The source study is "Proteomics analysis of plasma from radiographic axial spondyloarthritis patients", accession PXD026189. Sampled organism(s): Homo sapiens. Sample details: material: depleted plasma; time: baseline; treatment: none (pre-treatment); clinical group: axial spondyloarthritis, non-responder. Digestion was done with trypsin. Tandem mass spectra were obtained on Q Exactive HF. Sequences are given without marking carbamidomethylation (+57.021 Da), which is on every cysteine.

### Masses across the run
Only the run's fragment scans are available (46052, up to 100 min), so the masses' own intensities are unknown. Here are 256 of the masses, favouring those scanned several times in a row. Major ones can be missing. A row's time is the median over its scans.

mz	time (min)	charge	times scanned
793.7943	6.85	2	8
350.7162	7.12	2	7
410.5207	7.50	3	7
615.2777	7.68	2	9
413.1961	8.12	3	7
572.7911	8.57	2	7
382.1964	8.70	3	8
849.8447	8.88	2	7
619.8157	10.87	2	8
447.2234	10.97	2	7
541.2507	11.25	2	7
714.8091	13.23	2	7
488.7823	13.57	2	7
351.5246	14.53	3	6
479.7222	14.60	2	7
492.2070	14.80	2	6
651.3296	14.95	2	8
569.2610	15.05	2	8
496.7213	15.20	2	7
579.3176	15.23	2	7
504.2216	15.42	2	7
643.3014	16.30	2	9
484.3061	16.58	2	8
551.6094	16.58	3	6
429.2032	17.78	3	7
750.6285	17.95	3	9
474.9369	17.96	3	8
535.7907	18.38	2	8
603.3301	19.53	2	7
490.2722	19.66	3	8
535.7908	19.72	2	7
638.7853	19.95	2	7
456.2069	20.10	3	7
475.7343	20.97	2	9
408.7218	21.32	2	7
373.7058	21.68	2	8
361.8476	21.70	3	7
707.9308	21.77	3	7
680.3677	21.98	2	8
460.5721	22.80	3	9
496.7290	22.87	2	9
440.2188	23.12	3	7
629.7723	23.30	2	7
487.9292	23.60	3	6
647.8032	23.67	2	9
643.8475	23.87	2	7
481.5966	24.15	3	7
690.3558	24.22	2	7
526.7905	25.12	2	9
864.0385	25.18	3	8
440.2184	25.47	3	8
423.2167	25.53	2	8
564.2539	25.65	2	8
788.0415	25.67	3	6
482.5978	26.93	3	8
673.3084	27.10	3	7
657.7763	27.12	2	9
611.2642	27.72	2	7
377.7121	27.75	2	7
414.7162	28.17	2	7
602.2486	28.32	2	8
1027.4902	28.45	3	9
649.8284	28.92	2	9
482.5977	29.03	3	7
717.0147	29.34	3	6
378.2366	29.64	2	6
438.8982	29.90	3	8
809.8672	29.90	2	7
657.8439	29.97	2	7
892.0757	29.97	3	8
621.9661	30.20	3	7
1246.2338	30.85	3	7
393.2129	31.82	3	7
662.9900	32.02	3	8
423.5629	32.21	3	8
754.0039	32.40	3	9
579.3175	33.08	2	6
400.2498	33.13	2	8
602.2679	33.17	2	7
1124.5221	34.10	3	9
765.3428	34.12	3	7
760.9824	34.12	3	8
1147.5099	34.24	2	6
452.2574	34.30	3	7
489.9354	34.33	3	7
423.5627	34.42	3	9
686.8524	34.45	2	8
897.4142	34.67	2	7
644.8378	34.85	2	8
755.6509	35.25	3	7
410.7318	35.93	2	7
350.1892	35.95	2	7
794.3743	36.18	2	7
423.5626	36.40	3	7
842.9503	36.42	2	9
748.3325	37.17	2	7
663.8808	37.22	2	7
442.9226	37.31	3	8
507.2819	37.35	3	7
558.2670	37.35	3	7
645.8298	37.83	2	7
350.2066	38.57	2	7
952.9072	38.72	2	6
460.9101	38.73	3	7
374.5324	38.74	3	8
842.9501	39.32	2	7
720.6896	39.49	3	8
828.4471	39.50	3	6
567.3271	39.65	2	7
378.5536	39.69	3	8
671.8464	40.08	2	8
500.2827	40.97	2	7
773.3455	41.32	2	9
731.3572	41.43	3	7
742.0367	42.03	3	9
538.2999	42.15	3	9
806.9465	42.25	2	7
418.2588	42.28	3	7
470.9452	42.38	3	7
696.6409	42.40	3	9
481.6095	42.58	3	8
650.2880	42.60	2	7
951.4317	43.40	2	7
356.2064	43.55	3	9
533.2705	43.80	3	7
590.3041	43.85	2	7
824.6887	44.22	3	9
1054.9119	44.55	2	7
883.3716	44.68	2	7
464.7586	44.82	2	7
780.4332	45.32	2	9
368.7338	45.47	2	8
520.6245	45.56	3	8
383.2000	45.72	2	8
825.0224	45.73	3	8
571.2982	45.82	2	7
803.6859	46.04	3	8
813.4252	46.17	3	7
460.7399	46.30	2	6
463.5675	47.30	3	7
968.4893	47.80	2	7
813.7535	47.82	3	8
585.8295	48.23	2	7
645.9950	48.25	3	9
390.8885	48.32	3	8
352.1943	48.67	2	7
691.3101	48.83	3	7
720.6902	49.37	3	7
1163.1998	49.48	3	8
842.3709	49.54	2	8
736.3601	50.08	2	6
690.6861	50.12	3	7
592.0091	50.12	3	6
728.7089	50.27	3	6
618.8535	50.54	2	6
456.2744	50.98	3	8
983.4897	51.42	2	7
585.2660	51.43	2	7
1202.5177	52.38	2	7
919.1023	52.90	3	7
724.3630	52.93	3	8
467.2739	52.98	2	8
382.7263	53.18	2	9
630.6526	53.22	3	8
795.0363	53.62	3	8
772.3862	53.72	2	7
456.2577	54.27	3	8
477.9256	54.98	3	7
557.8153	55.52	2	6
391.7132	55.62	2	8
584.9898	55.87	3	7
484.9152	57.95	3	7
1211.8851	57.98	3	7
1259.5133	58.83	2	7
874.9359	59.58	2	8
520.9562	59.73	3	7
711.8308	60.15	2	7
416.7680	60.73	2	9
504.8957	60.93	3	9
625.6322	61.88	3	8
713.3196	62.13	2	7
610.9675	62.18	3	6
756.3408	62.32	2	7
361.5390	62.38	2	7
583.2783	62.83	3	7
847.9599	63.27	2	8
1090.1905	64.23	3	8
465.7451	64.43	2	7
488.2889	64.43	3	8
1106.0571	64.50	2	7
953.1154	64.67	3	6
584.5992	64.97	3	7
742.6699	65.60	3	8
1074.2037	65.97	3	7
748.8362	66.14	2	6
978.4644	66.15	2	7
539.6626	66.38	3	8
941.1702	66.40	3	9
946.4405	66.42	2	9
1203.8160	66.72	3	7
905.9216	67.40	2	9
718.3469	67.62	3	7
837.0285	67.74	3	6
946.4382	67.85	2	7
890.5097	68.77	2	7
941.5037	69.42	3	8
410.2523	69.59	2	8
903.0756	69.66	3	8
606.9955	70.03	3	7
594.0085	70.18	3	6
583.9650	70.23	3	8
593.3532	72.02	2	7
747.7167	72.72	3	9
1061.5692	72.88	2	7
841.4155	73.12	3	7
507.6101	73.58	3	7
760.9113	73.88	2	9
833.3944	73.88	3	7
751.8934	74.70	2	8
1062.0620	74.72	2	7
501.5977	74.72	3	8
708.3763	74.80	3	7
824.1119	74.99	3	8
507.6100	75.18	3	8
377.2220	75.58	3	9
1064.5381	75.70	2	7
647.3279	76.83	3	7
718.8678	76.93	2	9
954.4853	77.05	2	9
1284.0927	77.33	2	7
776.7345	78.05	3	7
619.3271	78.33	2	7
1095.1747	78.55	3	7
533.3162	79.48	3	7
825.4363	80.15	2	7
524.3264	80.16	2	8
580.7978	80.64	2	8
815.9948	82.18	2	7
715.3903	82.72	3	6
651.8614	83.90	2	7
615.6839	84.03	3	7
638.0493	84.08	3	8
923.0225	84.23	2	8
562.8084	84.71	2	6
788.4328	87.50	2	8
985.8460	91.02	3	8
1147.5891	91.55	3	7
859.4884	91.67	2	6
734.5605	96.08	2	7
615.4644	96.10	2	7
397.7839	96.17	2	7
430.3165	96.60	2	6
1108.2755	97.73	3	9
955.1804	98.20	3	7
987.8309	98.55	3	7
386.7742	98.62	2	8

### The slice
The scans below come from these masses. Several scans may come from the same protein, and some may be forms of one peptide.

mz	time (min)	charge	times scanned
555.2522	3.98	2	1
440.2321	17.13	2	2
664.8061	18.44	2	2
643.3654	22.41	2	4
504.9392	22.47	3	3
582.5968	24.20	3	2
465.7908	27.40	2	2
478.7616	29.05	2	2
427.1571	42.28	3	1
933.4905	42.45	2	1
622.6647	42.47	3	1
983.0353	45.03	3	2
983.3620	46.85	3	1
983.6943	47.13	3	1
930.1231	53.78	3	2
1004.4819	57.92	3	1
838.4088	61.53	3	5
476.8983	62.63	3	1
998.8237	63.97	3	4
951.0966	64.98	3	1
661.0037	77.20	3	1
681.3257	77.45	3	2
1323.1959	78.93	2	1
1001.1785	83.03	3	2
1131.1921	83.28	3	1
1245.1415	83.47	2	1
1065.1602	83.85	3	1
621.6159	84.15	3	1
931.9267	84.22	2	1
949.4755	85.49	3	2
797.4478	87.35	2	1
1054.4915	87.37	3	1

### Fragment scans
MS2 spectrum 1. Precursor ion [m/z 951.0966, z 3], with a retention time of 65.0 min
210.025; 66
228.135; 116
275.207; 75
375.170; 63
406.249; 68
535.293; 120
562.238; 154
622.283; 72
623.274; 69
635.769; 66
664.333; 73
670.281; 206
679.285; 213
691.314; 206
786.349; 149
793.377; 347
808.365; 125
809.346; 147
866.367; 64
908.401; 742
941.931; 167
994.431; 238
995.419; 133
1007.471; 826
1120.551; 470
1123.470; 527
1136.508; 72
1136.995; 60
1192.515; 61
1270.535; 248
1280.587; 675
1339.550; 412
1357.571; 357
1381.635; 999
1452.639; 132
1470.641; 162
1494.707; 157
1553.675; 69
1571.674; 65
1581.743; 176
Rank 1: ADVQ(deam)AHGEGQEFSITCLVDEEEMKK (likely); alternatively ADVQAHGEGQ(deam)EFSITCLVDEEEMKK (unlikely)
Explained peaks (top candidate):
y2: 275.207
int ITC: 375.170
y3: 406.249
y4: 535.293
b11^2+: 562.238
b6: 623.274
b12^2+: 635.769
y5: 664.333
b13-H2O^2+: 670.281
b13^2+: 679.285
y11^2+: 691.314
b15^2+: 786.349
y6: 793.377
b8: 809.346
b9: 866.367
y7: 908.401
b10: 994.431
y8: 1007.471
y9: 1120.551
b11: 1123.470
b12: 1270.535
y10: 1280.587
b13-H2O: 1339.550
b13: 1357.571
y11: 1381.635
b14-H2O: 1452.639
b14: 1470.641
y12: 1494.707
b15-H2O: 1553.675
b15: 1571.674
y13: 1581.743

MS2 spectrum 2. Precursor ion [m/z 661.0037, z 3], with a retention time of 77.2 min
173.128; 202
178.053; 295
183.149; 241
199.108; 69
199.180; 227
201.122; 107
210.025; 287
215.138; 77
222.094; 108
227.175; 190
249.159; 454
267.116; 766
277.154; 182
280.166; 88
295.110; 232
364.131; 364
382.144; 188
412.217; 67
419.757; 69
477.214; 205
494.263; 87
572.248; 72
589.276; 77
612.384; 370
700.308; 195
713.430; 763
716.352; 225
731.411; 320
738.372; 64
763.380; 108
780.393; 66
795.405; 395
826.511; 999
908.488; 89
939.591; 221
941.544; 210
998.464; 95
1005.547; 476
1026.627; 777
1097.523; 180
Rank 1: IYPTVNCQPLGMISLM(ox)K (probable)
Explained peaks:
a2: 249.159
b2: 277.154
y4: 494.263
y7-CH4SO: 731.411
y7: 795.405
y8: 908.488
y9-CH4SO: 941.544
y9: 1005.547

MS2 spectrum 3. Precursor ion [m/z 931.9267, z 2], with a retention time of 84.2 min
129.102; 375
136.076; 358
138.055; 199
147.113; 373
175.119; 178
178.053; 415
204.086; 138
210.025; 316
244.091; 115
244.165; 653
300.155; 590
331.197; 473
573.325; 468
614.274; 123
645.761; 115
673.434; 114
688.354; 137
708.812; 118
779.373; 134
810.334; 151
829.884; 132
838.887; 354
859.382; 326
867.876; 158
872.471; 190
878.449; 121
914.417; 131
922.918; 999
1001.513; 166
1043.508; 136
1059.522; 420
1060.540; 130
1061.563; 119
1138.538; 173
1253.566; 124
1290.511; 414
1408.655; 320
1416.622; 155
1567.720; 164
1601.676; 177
Rank 1: ADLFYDVEALDLESPK with a potassium ion in place of a proton (+37.956 Da); the site is not settled (probable)
Explained peaks:
y1-H2O: 129.102
immonium Y: 136.076
y1: 147.113
y2: 244.165
b3: 300.155
y3: 331.197
y5: 573.325
y6: 688.354
y12^2+: 708.812
y14-H2O^2+: 829.884
y14^2+: 838.887
y8: 872.471
precursor-H2O^2+: 922.918
y10: 1138.538
y11: 1253.566
b11: 1290.511
y12: 1416.622
b14-H2O: 1601.676

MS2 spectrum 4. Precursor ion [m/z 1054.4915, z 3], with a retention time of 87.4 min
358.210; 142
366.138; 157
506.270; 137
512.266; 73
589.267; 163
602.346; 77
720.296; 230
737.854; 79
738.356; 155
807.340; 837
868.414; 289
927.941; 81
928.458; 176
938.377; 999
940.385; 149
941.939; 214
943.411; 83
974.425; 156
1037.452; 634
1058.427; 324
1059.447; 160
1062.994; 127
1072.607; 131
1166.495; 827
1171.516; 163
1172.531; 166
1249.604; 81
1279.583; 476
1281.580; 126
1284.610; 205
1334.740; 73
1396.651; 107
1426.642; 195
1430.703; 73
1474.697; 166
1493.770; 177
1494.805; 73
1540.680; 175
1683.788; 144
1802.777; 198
Rank 1: FPLYNLGFGHNVDFNFLEVMSMENNGR (probable)
Explained peaks:
b3: 358.210
y5: 589.267
y6: 720.296
b13^2+: 737.854
y7: 807.340
b15^2+: 868.414
y8: 938.377
b16^2+: 941.939
y9: 1037.452
b18^2+: 1062.994
y10: 1166.495
y11: 1279.583
y12: 1426.642
b13: 1474.697
y13: 1540.680
y15: 1802.777

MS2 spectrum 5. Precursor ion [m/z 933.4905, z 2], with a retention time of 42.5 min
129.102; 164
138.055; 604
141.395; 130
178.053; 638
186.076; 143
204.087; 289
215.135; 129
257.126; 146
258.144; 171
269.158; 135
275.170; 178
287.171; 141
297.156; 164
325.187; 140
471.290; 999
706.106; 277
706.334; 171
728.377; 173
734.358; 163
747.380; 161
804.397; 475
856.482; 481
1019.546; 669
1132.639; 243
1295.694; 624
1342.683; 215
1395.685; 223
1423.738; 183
Rank 1: GGSIQQYIYKQEPVQK (probable)
Explained peaks:
y1-H2O: 129.102
y2-NH3: 258.144
y2: 275.170
b4-H2O: 297.156
int PVQ: 325.187
y4: 471.290
y7: 856.482
y8: 1019.546
y9: 1132.639
y10: 1295.694
b12: 1395.685
y11: 1423.738

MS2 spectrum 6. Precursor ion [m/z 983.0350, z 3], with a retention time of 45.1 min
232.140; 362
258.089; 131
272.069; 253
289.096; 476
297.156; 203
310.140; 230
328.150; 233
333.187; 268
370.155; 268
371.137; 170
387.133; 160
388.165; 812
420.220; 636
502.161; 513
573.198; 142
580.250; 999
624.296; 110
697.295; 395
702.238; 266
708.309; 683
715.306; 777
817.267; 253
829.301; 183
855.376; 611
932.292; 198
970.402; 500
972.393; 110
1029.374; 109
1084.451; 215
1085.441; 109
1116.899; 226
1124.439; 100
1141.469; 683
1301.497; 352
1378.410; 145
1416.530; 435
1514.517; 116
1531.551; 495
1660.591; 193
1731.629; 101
Rank 1: QCVPTEPCEDAEDDCGNDFQCSTGR (confident)
Explained peaks:
y2: 232.140
int PC: 258.089
b2-NH3: 272.069
b2: 289.096
int PTE-H2O: 310.140
int PTE: 328.150
y3: 333.187
b3-H2O: 370.155
b3-NH3: 371.137
int EPC: 387.133
b3: 388.165
y4: 420.220
int PCED: 502.161
int PCEDA: 573.198
y5: 580.250
b6-H2O: 697.295
int PCEDAE: 702.238
y6: 708.309
b6: 715.306
y7: 855.376
y8: 970.402
b8: 972.393
y9: 1084.451
y19^2+: 1116.899
y10-NH3: 1124.439
y10: 1141.469
y11: 1301.497
b12: 1416.530
y14: 1660.591
y15: 1731.629

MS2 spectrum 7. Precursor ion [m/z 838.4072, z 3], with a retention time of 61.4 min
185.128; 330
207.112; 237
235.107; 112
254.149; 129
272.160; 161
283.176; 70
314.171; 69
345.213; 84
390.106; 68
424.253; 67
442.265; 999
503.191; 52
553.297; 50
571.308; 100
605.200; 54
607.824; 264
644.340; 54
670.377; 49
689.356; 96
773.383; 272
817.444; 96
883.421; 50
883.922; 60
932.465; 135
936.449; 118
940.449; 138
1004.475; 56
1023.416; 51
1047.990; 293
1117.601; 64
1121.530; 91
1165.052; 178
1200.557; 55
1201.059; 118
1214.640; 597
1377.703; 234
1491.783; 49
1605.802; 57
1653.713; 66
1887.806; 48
Rank 1: IASFSQNCDIYPGKDFVQ(deam)PPTK (confident)
Explained peaks:
b2: 185.128
int SF-CO: 207.112
int SF: 235.107
b3-H2O: 254.149
b3: 272.160
int PGK: 283.176
y3: 345.213
int NCD: 390.106
y4-H2O: 424.253
y4: 442.265
int NCDI: 503.191
y5-H2O: 553.297
y5: 571.308
y11^2+: 607.824
int PGKDFV: 644.340
y6: 670.377
y12^2+: 689.356
y7: 817.444
y15^2+: 883.421
y15^2+ iso1: 883.922
y8: 932.465
y16^2+: 940.449
y17^2+: 1004.475
b9: 1023.416
y18^2+: 1047.990
y19^2+: 1121.530
y20^2+: 1165.052
y21^2+: 1200.557
y21^2+ iso1: 1201.059
y11: 1214.640
y12: 1377.703
y14: 1605.802

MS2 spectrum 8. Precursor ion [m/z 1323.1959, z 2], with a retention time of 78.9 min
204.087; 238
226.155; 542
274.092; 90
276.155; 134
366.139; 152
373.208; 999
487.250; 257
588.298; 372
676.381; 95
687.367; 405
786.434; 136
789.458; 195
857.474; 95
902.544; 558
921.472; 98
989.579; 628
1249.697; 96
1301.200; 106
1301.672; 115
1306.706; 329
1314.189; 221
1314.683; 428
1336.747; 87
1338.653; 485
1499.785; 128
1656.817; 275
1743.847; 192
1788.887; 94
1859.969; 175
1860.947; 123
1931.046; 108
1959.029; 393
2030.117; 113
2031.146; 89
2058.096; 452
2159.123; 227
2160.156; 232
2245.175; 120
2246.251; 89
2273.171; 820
Rank 1: RYTIAALLSPYSYSTTAVVTNPKE (confident)
Explained peaks:
int PK: 226.155
y2: 276.155
y3: 373.208
y4: 487.250
y5: 588.298
b6: 676.381
y6: 687.367
y7: 786.434
b7: 789.458
y8: 857.474
b8: 902.544
b17-H2O^2+: 921.472
b9: 989.579
b11: 1249.697
precursor-H2O^2+: 1314.189
precursor-NH3^2+: 1314.683
b12: 1336.747
b13: 1499.785
y15: 1656.817
y16: 1743.847
b16: 1788.887
b17: 1859.969
b18: 1959.029
b19: 2058.096
b20: 2159.123
a21: 2245.175
b21: 2273.171

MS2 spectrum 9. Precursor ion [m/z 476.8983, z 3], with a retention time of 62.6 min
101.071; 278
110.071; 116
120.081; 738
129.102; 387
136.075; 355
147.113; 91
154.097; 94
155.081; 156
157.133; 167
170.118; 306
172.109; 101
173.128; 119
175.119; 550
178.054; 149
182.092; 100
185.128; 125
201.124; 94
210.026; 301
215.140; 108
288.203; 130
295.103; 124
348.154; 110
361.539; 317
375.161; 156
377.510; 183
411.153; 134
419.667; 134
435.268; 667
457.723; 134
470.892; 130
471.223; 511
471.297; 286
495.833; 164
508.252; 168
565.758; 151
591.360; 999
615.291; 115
Rank 1: QAVDTAVDGVFIR, carrying a calcium ion in place of two protons (+37.947 Da) at an undetermined site (probable)
Explained peaks:
a1: 101.071
immonium F: 120.081
a2: 172.109
y1: 175.119
b2-H2O: 182.092
y2: 288.203
y10^3+: 377.510
y3: 435.268
y8^2+: 457.723
precursor-H2O^3+: 470.892
precursor-NH3^3+: 471.223
y9^2+: 508.252
y10^2+: 565.758
y5: 591.360
y11^2+: 615.291

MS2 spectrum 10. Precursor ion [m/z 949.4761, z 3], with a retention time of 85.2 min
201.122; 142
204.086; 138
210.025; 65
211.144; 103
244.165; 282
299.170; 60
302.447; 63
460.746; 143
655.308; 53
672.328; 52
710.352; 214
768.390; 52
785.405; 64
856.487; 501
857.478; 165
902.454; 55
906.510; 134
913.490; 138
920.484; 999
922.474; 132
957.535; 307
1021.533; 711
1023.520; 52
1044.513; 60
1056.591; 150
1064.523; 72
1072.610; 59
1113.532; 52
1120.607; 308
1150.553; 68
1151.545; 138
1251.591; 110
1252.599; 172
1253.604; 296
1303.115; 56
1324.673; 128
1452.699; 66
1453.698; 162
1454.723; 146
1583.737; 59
Rank 1: ANLSSQALQMSLDYGFVTPLTSM(ox)SIR (probable)
Explained peaks:
int LS: 201.122
int PL: 211.144
b3: 299.170
y8^2+: 460.746
b7-NH3: 655.308
b7: 672.328
y6: 710.352
b8-NH3: 768.390
b8: 785.405
y8-CH4SO: 856.487
y8: 920.484
y9-CH4SO: 957.535
y9: 1021.533
b10: 1044.513
b11-H2O: 1113.532
y10: 1120.607
y12: 1324.673

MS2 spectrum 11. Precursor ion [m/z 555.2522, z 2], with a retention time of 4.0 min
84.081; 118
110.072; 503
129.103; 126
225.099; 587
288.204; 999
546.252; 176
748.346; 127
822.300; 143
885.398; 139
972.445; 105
Rank 1: HSHESQ(deam)DLR (probable)
Explained peaks:
immonium H: 110.072
b2: 225.099
y2: 288.204
precursor-H2O^2+: 546.252
y6: 748.346
b7: 822.300
y7: 885.398
y8: 972.445

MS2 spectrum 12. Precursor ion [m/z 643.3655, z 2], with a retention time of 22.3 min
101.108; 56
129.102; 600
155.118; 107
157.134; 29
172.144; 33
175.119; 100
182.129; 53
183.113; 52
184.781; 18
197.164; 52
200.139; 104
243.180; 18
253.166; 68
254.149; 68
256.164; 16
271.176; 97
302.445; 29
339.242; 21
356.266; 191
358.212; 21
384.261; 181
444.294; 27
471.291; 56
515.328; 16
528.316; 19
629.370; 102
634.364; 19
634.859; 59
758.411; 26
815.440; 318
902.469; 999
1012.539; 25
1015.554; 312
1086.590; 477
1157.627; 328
Rank 1: KAAISGENAGLVR (confident)
Explained peaks:
a1: 101.108
a2: 172.144
y1: 175.119
b2-H2O: 182.129
b2-NH3: 183.113
b2: 200.139
a3: 243.180
b3-H2O: 253.166
b3-NH3: 254.149
int AAI: 256.164
b3: 271.176
a4: 356.266
b4: 384.261
y4: 444.294
b5: 471.291
y5: 515.328
b6: 528.316
y6: 629.370
precursor-H2O^2+: 634.364
precursor-NH3^2+: 634.859
y7: 758.411
y8: 815.440
y9: 902.469
b11: 1012.539
y10: 1015.554
y11: 1086.590
y12: 1157.627

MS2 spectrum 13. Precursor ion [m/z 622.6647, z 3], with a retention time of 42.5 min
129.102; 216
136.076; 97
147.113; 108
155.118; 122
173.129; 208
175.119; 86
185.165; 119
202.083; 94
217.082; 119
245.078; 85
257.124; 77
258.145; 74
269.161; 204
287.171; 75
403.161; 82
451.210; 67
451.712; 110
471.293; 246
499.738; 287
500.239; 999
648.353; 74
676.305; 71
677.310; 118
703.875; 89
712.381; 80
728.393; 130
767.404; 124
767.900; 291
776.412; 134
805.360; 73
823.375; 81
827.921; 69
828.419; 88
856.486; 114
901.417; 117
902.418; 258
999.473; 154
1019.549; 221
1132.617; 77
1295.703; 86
Same neutral mass as scan 5, in a different charge state and at about the same time. The peaks in common include scan 5's y4, y7, y8 and y10.
Rank 1: GGSIQQYIYKQEPVQK (confident)
Explained peaks:
y1-H2O: 129.102
immonium Y: 136.076
y1: 147.113
b3: 202.083
y2-NH3: 258.145
y4: 471.293
y10^2+: 648.353
y11-NH3^2+: 703.875
y11^2+: 712.381
y6: 728.393
y12-H2O^2+: 767.404
y12-NH3^2+: 767.900
y12^2+: 776.412
y7: 856.486
y8: 1019.549
y10: 1295.703

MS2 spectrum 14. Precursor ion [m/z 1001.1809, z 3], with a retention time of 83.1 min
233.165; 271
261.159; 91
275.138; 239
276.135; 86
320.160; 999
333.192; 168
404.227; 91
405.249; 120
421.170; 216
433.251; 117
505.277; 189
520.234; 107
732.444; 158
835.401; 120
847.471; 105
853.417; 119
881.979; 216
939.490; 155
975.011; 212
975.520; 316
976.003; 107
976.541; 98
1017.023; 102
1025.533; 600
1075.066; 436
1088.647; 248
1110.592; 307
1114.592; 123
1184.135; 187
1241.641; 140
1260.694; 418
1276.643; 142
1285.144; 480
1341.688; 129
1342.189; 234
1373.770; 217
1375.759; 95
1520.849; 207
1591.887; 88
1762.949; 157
Rank 1: TAFISDFAVTADGNAFIGDIKDKVTAWK (confident)
Explained peaks:
int FI-CO: 233.165
int FI: 261.159
b3: 320.160
y2: 333.192
y3: 404.227
a4: 405.249
int SDFA: 421.170
b4: 433.251
y4: 505.277
y6: 732.444
b8-H2O: 835.401
y7: 847.471
b8: 853.417
y16^2+: 881.979
y17^2+: 939.490
y18^2+: 975.011
y18^2+ iso1: 975.520
y19-NH3^2+: 1017.023
y19^2+: 1025.533
y20^2+: 1075.066
y9: 1088.647
y21^2+: 1110.592
y22^2+: 1184.135
y23^2+: 1241.641
y11: 1260.694
y24-NH3^2+: 1276.643
y24^2+: 1285.144
y25^2+: 1341.688
y25^2+ iso1: 1342.189
y12: 1373.770
y13: 1520.849
y14: 1591.887
y16: 1762.949

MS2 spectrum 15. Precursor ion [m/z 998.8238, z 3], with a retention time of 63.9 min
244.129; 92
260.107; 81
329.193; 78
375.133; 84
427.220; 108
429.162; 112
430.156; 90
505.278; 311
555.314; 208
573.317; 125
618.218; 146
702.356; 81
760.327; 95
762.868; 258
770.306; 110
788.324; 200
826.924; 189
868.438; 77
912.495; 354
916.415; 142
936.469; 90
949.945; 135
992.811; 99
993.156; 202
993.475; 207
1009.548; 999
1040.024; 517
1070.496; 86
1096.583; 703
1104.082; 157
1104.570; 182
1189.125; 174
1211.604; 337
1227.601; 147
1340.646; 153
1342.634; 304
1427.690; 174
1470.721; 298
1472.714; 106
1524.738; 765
Rank 1: GMADQDGLKPTIDKPSEDSPPLEMLGPR (confident)
Explained peaks:
int DK: 244.129
b3: 260.107
y3: 329.193
b4: 375.133
int PTID: 427.220
int PSED: 429.162
int ADQD: 430.156
y9^2+: 505.278
int PTIDK: 555.314
y5: 573.317
b6: 618.218
y6: 702.356
a8: 760.327
y14^2+: 762.868
b8-H2O: 770.306
b8: 788.324
y15^2+: 826.924
y8: 912.495
b9: 916.415
b18^2+: 949.945
precursor-H2O^3+: 992.811
precursor-NH3^3+: 993.156
y9: 1009.548
y19^2+: 1040.024
y10: 1096.583
y20^2+: 1104.082
y22^2+: 1189.125
y11: 1211.604
b12: 1227.601
y12: 1340.646
b13: 1342.634
y13: 1427.690
b14: 1470.721
y14: 1524.738

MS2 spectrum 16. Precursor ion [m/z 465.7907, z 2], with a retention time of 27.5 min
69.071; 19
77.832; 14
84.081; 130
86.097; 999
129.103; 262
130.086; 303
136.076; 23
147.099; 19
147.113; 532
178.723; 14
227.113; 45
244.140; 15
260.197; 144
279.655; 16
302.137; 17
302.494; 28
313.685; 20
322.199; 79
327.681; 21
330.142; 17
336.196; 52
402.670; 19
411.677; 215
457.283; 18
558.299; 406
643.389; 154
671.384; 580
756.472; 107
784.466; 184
Rank 1: SRLSNLIK (likely)
Explained peaks:
immonium K-NH3: 84.081
immonium L/I: 86.097
y1-H2O: 129.103
y1-NH3: 130.086
y1: 147.113
b2-NH3: 227.113
b2: 244.140
y2: 260.197
b5^2+: 279.655
b6-NH3^2+: 327.681
b6^2+: 336.196
b5: 558.299
a6: 643.389
b6: 671.384
a7: 756.472
b7: 784.466

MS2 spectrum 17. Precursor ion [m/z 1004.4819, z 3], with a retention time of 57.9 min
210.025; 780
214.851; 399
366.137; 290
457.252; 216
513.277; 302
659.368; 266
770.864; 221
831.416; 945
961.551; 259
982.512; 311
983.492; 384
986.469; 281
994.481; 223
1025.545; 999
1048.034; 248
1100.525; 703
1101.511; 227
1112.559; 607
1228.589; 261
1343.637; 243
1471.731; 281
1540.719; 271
Rank 1: GMADQ(deam)DGLKPTIDKPSEDSPPLEM(ox)LGPR (possible)
Explained peaks:
y9^2+: 513.277
y14^2+: 770.864
y9-CH4SO: 961.551
y9: 1025.545
y19^2+: 1048.034
y10: 1112.559
b12: 1228.589
b13: 1343.637
b14: 1471.731
y14: 1540.719

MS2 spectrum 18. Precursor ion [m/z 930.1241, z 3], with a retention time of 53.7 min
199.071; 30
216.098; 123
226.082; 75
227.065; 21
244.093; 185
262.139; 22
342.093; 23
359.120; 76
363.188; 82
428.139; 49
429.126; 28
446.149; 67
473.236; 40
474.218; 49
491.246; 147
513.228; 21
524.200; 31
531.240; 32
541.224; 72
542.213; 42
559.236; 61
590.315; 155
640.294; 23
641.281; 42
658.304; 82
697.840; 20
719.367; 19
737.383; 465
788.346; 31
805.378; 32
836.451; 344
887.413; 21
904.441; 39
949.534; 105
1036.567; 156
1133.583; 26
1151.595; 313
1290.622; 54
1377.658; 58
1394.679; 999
Rank 1: unidentified

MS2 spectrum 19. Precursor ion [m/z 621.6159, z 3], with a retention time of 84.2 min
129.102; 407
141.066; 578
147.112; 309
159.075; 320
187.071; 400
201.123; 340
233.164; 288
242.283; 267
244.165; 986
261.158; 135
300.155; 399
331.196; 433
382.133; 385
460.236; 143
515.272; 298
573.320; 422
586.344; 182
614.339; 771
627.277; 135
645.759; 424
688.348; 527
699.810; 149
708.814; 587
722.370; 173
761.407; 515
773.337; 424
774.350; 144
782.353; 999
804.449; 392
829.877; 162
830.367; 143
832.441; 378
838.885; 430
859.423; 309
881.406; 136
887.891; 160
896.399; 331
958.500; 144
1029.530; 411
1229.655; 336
The same neutral mass as scan 3, at another charge and at about the same time. A modification may sit on another residue here, which would move the fragments between the two sites. The peaks in common include that scan's b3, y1, y2, y3, y5, y6, y12^2+ and y14^2+.
Rank 1: ADLFYDVEALDLESPK with a calcium ion in place of two protons (+37.947 Da) (unlocalised) (probable)
Explained peaks:
y1-H2O: 129.102
y1: 147.112
a2: 159.075
b2: 187.071
int LF-CO: 233.164
y2: 244.165
int LF: 261.158
b3: 300.155
y3: 331.196
y4: 460.236
y5: 573.320
y11^2+: 627.277
y6: 688.348
y12-H2O^2+: 699.810
y12^2+: 708.814
y13-H2O^2+: 773.337
y13^2+: 782.353
y14-H2O^2+: 829.877
y14-NH3^2+: 830.367
y14^2+: 838.885
y15-NH3^2+: 887.891
y15^2+: 896.399

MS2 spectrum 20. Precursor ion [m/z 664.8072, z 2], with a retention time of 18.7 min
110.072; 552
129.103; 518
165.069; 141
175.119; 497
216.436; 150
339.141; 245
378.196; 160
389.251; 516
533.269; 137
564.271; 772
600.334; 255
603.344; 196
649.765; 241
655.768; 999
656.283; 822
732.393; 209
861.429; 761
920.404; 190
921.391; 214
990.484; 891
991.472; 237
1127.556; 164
Rank 1: SNHEEEVN(deam)TLR (confident)
Explained peaks:
immonium H: 110.072
y1: 175.119
b3: 339.141
y3: 389.251
y9^2+: 564.271
y5: 603.344
y6: 732.393
y7: 861.429
y8: 990.484

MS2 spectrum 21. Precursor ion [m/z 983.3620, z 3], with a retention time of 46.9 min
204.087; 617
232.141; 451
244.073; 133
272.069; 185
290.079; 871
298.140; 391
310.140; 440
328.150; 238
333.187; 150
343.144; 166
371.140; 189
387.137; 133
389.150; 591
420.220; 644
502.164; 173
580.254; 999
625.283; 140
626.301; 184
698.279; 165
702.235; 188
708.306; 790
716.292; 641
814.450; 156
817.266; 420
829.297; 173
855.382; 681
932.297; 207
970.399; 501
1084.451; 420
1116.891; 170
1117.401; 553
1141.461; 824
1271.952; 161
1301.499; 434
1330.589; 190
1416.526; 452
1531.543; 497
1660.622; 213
Compared with scan 6, the neutral mass is about 0.98 Da heavier. The peaks in common include scan 6's y6, y7, y8, y9, y10, y11, y14 and y19^2+. Moved by the same mass: scan 6's b2 to 290.079, b3 to 389.150, b6 to 716.292.
Rank 1: Q(deam)CVPTEPCEDAEDDCGNDFQCSTGR (confident)
Explained peaks:
y2: 232.141
b2-H2O: 272.069
b2: 290.079
int PTE-H2O: 310.140
int PTE: 328.150
y3: 333.187
b3-H2O: 371.140
b3: 389.150
y4: 420.220
y5: 580.254
b6-H2O: 698.279
int PCEDAE: 702.235
y6: 708.306
b6: 716.292
y7: 855.382
y8: 970.399
y9: 1084.451
y19^2+: 1116.891
y10: 1141.461
y22-NH3^2+: 1271.952
y11: 1301.499
y12: 1416.526
y13: 1531.543
y14: 1660.622

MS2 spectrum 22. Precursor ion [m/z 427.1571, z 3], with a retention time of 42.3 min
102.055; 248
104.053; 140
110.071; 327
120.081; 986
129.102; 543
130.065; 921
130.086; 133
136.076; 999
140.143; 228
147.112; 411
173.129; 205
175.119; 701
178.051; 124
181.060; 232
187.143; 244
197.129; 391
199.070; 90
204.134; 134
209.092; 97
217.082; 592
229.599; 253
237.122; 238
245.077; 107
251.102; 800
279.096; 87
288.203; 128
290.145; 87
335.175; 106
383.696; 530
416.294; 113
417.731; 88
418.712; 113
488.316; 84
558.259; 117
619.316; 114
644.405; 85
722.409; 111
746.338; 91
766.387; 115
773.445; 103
Rank 1: none found

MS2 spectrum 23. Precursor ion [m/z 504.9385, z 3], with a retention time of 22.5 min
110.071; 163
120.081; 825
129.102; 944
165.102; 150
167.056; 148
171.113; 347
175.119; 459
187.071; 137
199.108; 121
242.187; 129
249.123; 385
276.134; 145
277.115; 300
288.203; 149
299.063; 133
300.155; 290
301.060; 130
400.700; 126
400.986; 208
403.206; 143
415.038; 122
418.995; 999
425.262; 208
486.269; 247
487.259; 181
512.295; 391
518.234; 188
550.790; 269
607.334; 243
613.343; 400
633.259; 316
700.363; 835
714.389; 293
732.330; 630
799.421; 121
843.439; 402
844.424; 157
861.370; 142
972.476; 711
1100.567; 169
Rank 1: IGEIKEETTSHLR (confident)
Explained peaks:
immonium H: 110.071
b2: 171.113
y1: 175.119
int GE: 187.071
int IK: 242.187
y2: 288.203
b3: 300.155
y3: 425.262
y4: 512.295
y9^2+: 550.790
y10^2+: 607.334
y5: 613.343
y12^2+: 700.363
y6: 714.389
b7: 799.421
y7: 843.439
y8: 972.476
y9: 1100.567

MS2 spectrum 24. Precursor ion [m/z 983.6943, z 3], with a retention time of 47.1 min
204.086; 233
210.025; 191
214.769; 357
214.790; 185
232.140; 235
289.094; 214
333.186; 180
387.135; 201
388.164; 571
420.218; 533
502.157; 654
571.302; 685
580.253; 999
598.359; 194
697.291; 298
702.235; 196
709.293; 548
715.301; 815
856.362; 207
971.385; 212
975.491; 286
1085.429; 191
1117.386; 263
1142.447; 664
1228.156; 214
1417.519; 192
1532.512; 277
Rank 1: QCVPTEPCEDAEDDCGNDFQ(deam)CSTGR as its M+1 isotope (probable)
Explained peaks:
y2: 232.140
b2: 289.094
y3: 333.186
int EPC: 387.135
b3: 388.164
y4: 420.218
int PCED: 502.157
y5: 580.253
b6-H2O: 697.291
int PCEDAE: 702.235
y6: 709.293
b6: 715.301
y7: 856.362
y8: 971.385
y9: 1085.429
y19^2+: 1117.386
y10: 1142.447
y12: 1417.519
y13: 1532.512

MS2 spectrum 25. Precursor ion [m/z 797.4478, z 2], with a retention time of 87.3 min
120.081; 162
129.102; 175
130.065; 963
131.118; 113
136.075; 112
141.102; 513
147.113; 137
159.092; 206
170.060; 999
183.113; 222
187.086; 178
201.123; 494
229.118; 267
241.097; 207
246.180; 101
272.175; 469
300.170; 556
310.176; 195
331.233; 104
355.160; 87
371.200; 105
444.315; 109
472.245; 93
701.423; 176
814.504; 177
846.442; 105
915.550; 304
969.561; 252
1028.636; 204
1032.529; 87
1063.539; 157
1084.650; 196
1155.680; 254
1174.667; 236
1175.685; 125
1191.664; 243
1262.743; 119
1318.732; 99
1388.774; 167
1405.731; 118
Rank 1: LW(diox)AYLTIQELLAK (possible)
Explained peaks:
y1-H2O: 129.102
immonium Y: 136.075
y1: 147.113
immonium W: 159.092
y2-NH3: 201.123
y3: 331.233
y4: 444.315
y6: 701.423
y7: 814.504
y8: 915.550
y9: 1028.636
y10-NH3: 1174.667
y11: 1262.743

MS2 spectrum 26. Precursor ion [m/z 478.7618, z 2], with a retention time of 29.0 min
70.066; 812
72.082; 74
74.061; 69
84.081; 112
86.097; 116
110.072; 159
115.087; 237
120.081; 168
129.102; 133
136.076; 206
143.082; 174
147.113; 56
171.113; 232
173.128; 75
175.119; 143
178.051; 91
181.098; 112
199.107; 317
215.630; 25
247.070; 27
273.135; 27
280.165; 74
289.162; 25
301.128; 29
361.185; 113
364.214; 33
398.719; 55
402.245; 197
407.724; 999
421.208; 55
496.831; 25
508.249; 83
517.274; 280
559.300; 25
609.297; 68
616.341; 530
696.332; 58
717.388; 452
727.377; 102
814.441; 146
Rank 1: AAPTVDLNR (confident)
Explained peaks:
immonium P: 70.066
immonium V: 72.082
immonium T: 74.061
immonium L/I: 86.097
a2: 115.087
b2: 143.082
int PT-CO: 171.113
y1: 175.119
int PT-H2O: 181.098
int PT: 199.107
y2: 289.162
y7-H2O^2+: 398.719
y3: 402.245
y7^2+: 407.724
y4: 517.274
y5: 616.341
y6: 717.388
y7: 814.441

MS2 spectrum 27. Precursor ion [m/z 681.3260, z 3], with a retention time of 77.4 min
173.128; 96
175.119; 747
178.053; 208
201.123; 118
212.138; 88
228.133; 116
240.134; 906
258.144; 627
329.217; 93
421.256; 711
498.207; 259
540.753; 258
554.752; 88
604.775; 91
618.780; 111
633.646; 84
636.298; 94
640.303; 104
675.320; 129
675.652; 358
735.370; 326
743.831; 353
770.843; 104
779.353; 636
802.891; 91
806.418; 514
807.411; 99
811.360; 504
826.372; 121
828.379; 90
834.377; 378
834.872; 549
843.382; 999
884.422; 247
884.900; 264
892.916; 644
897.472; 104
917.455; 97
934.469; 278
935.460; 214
Rank 1: GSLVQASEANLQAAQDFVR with a calcium ion in place of two protons (+37.947 Da); the site is not settled (probable)
Explained peaks:
int SL-CO: 173.128
y1: 175.119
int SL: 201.123
int VQ: 228.133
b3-H2O: 240.134
b3: 258.144
y3: 421.256
precursor-H2O^3+: 675.320
precursor-NH3^3+: 675.652
y6: 735.370
y13^2+: 743.831
y14-NH3^2+: 770.843
y14^2+: 779.353
y7: 806.418
y15-H2O^2+: 834.377
y15-NH3^2+: 834.872
y15^2+: 843.382
y16^2+: 892.916
y8-NH3: 917.455
y8: 934.469

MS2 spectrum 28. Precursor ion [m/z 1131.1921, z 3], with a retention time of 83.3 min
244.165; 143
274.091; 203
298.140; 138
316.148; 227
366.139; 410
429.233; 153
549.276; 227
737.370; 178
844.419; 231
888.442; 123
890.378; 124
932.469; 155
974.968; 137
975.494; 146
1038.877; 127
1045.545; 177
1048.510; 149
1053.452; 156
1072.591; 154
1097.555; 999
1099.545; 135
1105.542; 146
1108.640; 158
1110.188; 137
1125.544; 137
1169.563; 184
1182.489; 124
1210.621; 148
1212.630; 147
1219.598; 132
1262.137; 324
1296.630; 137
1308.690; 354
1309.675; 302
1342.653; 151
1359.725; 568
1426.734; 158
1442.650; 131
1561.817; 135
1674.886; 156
Rank 1: GRFPLYNLGFGHNVDFN(deam)FLEVMSM(ox)ENNGR (unlikely); alternatively GRFPLYNLGFGHNVDFN(deam)FLEVM(ox)SMENNGR (unlikely); alternatively GRFPLYNLGFGHNVDFNFLEVMSM(ox)ENNGR as its M+1 isotope (unlikely)
Explained peaks (top candidate):
b13^2+: 737.370
b15^2+: 844.419
y8-CH4SO: 890.378
y9: 1053.452
b19^2+: 1105.542
y10: 1182.489
b21^2+: 1219.598
b12-NH3: 1342.653
y12: 1442.650

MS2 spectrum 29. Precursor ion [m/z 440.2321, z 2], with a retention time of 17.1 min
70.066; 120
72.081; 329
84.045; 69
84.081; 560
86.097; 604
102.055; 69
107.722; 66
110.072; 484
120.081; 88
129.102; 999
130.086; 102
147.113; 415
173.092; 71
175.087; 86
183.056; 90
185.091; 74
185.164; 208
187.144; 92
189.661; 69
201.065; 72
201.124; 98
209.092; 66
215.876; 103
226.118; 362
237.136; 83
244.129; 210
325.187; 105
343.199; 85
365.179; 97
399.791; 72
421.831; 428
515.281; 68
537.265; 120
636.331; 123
Rank 1: DKVTAW(diox)K (probable)
Explained peaks:
immonium V: 72.081
immonium K-NH3: 84.081
y1-H2O: 129.102
y1-NH3: 130.086
y1: 147.113
b2-H2O: 226.118
b2: 244.129
b3-H2O: 325.187
b3: 343.199
y2: 365.179
b5: 515.281
y4: 537.265
y5: 636.331

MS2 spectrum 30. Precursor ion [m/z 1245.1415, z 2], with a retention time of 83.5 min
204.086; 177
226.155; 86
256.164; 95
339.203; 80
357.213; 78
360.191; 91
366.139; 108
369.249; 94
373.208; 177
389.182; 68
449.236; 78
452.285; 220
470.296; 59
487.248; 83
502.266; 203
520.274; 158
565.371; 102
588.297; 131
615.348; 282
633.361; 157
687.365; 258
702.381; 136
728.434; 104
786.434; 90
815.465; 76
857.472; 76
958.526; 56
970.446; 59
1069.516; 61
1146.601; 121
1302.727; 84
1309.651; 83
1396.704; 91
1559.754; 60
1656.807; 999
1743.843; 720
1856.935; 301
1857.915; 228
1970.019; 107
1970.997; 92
Against scan 8, the neutral mass is about 156.11 Da lighter. Shared peaks include scan 8's y3, y4, y5, y6, y7, y8, y15 and y16. Moved by the same mass: that scan's b6 to 520.274 (b5 here), b7 to 633.361 (b6 here).
Rank 1: YTIAALLSPYSYSTTAVVTNPKE (confident)
Explained peaks:
int PK: 226.155
int IAA: 256.164
int TIAA: 357.213
b3-H2O: 360.191
int IAAL: 369.249
y3: 373.208
b4: 449.236
y4: 487.248
b5-H2O: 502.266
b5: 520.274
y5: 588.297
b6-H2O: 615.348
b6: 633.361
y6: 687.365
b7-H2O: 728.434
y7: 786.434
b8-H2O: 815.465
y8: 857.472
y9: 958.526
y11: 1146.601
y12: 1309.651
y13: 1396.704
y14: 1559.754
y15: 1656.807
y16: 1743.843
y17: 1856.935
y18: 1970.019

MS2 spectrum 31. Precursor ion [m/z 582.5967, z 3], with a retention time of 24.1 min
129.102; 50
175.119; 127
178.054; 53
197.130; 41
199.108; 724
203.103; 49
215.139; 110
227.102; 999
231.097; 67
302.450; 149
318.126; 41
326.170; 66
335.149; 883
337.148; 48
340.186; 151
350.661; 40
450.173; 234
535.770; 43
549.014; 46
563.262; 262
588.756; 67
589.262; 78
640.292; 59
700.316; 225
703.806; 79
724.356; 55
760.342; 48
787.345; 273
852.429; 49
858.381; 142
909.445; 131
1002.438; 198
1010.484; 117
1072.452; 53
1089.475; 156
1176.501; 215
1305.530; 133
Rank 1: PELTESSGSASHIDCR (confident)
Explained peaks:
y1: 175.119
int LT-H2O: 197.130
a2: 199.108
int TE-CO: 203.103
int LT: 215.139
b2: 227.102
int TE: 231.097
y2-NH3: 318.126
y2: 335.149
b3: 340.186
y5^2+: 350.661
y3: 450.173
y4: 563.262
y11^2+: 588.756
y11^2+ iso1: 589.262
y5: 700.316
y13^2+: 703.806
y14^2+: 760.342
y6: 787.345
y7: 858.381
y9: 1002.438
y10-NH3: 1072.452
y10: 1089.475
y11: 1176.501
y12: 1305.530

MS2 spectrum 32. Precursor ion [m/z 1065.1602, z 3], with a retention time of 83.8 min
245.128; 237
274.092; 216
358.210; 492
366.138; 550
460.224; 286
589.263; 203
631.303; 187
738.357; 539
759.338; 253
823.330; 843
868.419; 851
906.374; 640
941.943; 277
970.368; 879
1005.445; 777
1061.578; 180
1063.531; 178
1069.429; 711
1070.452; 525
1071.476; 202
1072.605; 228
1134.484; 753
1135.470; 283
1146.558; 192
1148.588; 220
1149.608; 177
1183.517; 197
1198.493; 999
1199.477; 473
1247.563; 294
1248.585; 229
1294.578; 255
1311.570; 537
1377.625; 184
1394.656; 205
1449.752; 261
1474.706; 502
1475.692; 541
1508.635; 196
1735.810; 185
Relative to scan 4, the neutral mass is about 32.01 Da heavier. The peaks in common include scan 4's b3, b13, b15^2+, b16^2+ and y5. Moved by the same mass: scan 4's y8 to 970.368, y10 to 1198.493, y11 to 1311.570.
Rank 1: FPLYNLGFGHNVDFNFLEVM(ox)SM(ox)ENNGR (probable)
Explained peaks:
b2: 245.128
b3: 358.210
y4: 460.224
y5: 589.263
y7-CH4SO: 759.338
y7: 823.330
b15^2+: 868.419
y8-CH4SO: 906.374
b16^2+: 941.943
y8: 970.368
y9: 1069.429
y10-CH4SO: 1134.484
b10: 1146.558
y10: 1198.493
y11-CH4SO: 1247.563
b22-NH3^2+: 1294.578
y11: 1311.570
b13: 1474.706
b15: 1735.810

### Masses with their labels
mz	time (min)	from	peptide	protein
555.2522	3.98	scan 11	HSHESQ(deam)DLR	HRG
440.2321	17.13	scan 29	DKVTAW(diox)K	ITIH1
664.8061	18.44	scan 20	SNHEEEVN(deam)TLR	-
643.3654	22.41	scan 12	KAAISGENAGLVR	ITIH1
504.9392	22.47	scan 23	IGEIKEETTSHLR	a variant or close relative of KNG1
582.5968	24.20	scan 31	PELTESSGSASHIDCR	C9
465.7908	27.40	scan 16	SRLSNLIK (uncertain)	-
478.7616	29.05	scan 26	AAPTVDLNR	-
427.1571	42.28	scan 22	unlabelled	-
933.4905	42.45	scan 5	GGSIQQYIYKQEPVQK	PRG4
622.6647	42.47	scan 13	GGSIQQYIYKQEPVQK	PRG4
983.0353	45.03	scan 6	QCVPTEPCEDAEDDCGNDFQCSTGR	C9
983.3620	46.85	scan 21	Q(deam)CVPTEPCEDAEDDCGNDFQCSTGR	C9
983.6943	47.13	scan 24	QCVPTEPCEDAEDDCGNDFQ(deam)CSTGR as its M+1 isotope	C9
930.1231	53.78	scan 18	unlabelled	-
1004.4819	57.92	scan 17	GMADQ(deam)DGLKPTIDKPSEDSPPLEM(ox)LGPR (only a guess)	ITIH1, if the peptide is right
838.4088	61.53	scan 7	IASFSQNCDIYPGKDFVQ(deam)PPTK	KNG1
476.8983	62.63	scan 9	QAVDTAVDGVFIR, carrying a calcium ion in place of two protons (+37.947 Da) at an undetermined site	ITIH1
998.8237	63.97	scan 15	GMADQDGLKPTIDKPSEDSPPLEMLGPR	ITIH1
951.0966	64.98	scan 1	ADVQ(deam)AHGEGQEFSITCLVDEEEMKK (site uncertain)	ITIH1
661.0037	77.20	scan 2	IYPTVNCQPLGMISLM(ox)K	KNG1
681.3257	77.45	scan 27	GSLVQASEANLQAAQDFVR plus a calcium ion in place of two protons (+37.947 Da), site not determined	ITIH1
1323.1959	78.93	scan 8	RYTIAALLSPYSYSTTAVVTNPKE	TTR
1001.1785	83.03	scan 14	TAFISDFAVTADGNAFIGDIKDKVTAWK	ITIH1
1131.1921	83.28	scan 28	GRFPLYNLGFGHNVDFN(deam)FLEVMSM(ox)ENNGR (only a guess)	ITIH1, if the peptide is right
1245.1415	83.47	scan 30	YTIAALLSPYSYSTTAVVTNPKE	TTR
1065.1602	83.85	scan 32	FPLYNLGFGHNVDFNFLEVM(ox)SM(ox)ENNGR	ITIH1
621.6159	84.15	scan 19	ADLFYDVEALDLESPK and a calcium ion in place of two protons (+37.947 Da), position not fixed by the fragments	HRG
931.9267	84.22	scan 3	ADLFYDVEALDLESPK + a potassium ion in place of a proton (+37.956 Da) (site open)	HRG
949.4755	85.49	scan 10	ANLSSQALQMSLDYGFVTPLTSM(ox)SIR	ITIH1
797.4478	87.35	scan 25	LW(diox)AYLTIQELLAK (uncertain)	ITIH1, if the peptide is right
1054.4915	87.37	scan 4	FPLYNLGFGHNVDFNFLEVMSMENNGR	ITIH1

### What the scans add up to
- Scans 1, 4, 9, 10, 12, 14, 15, 27, 29 and 32: 9 peptides of Inter-alpha-trypsin inhibitor heavy chain H1 (ITIH1, P19827). These scans cover residues 42-54, 94-121, 125-137, 342-360, 428-454, 525-549 and 587-640 of its 911 residues. Scans 17, 25 and 28 may belong here too.
- Scans 2, 7 and 23: 3 peptides of Kininogen-1 (KNG1, P01042) or of its close relatives.
- Scans 3, 11 and 19: 2 peptides of Histidine-rich glycoprotein (HRG, P04196). These scans cover residues 112-120 and 220-235 of its 525 residues.
- Scans 6, 21, 24 and 31: 2 peptides of Complement component C9 (C9, P02748). These scans cover residues 29-44 and 87-111 of its 559 residues.
- Scans 8 and 30: 2 peptides of Transthyretin (TTR, P02766). These scans cover residues 124-147 of its 147 residues.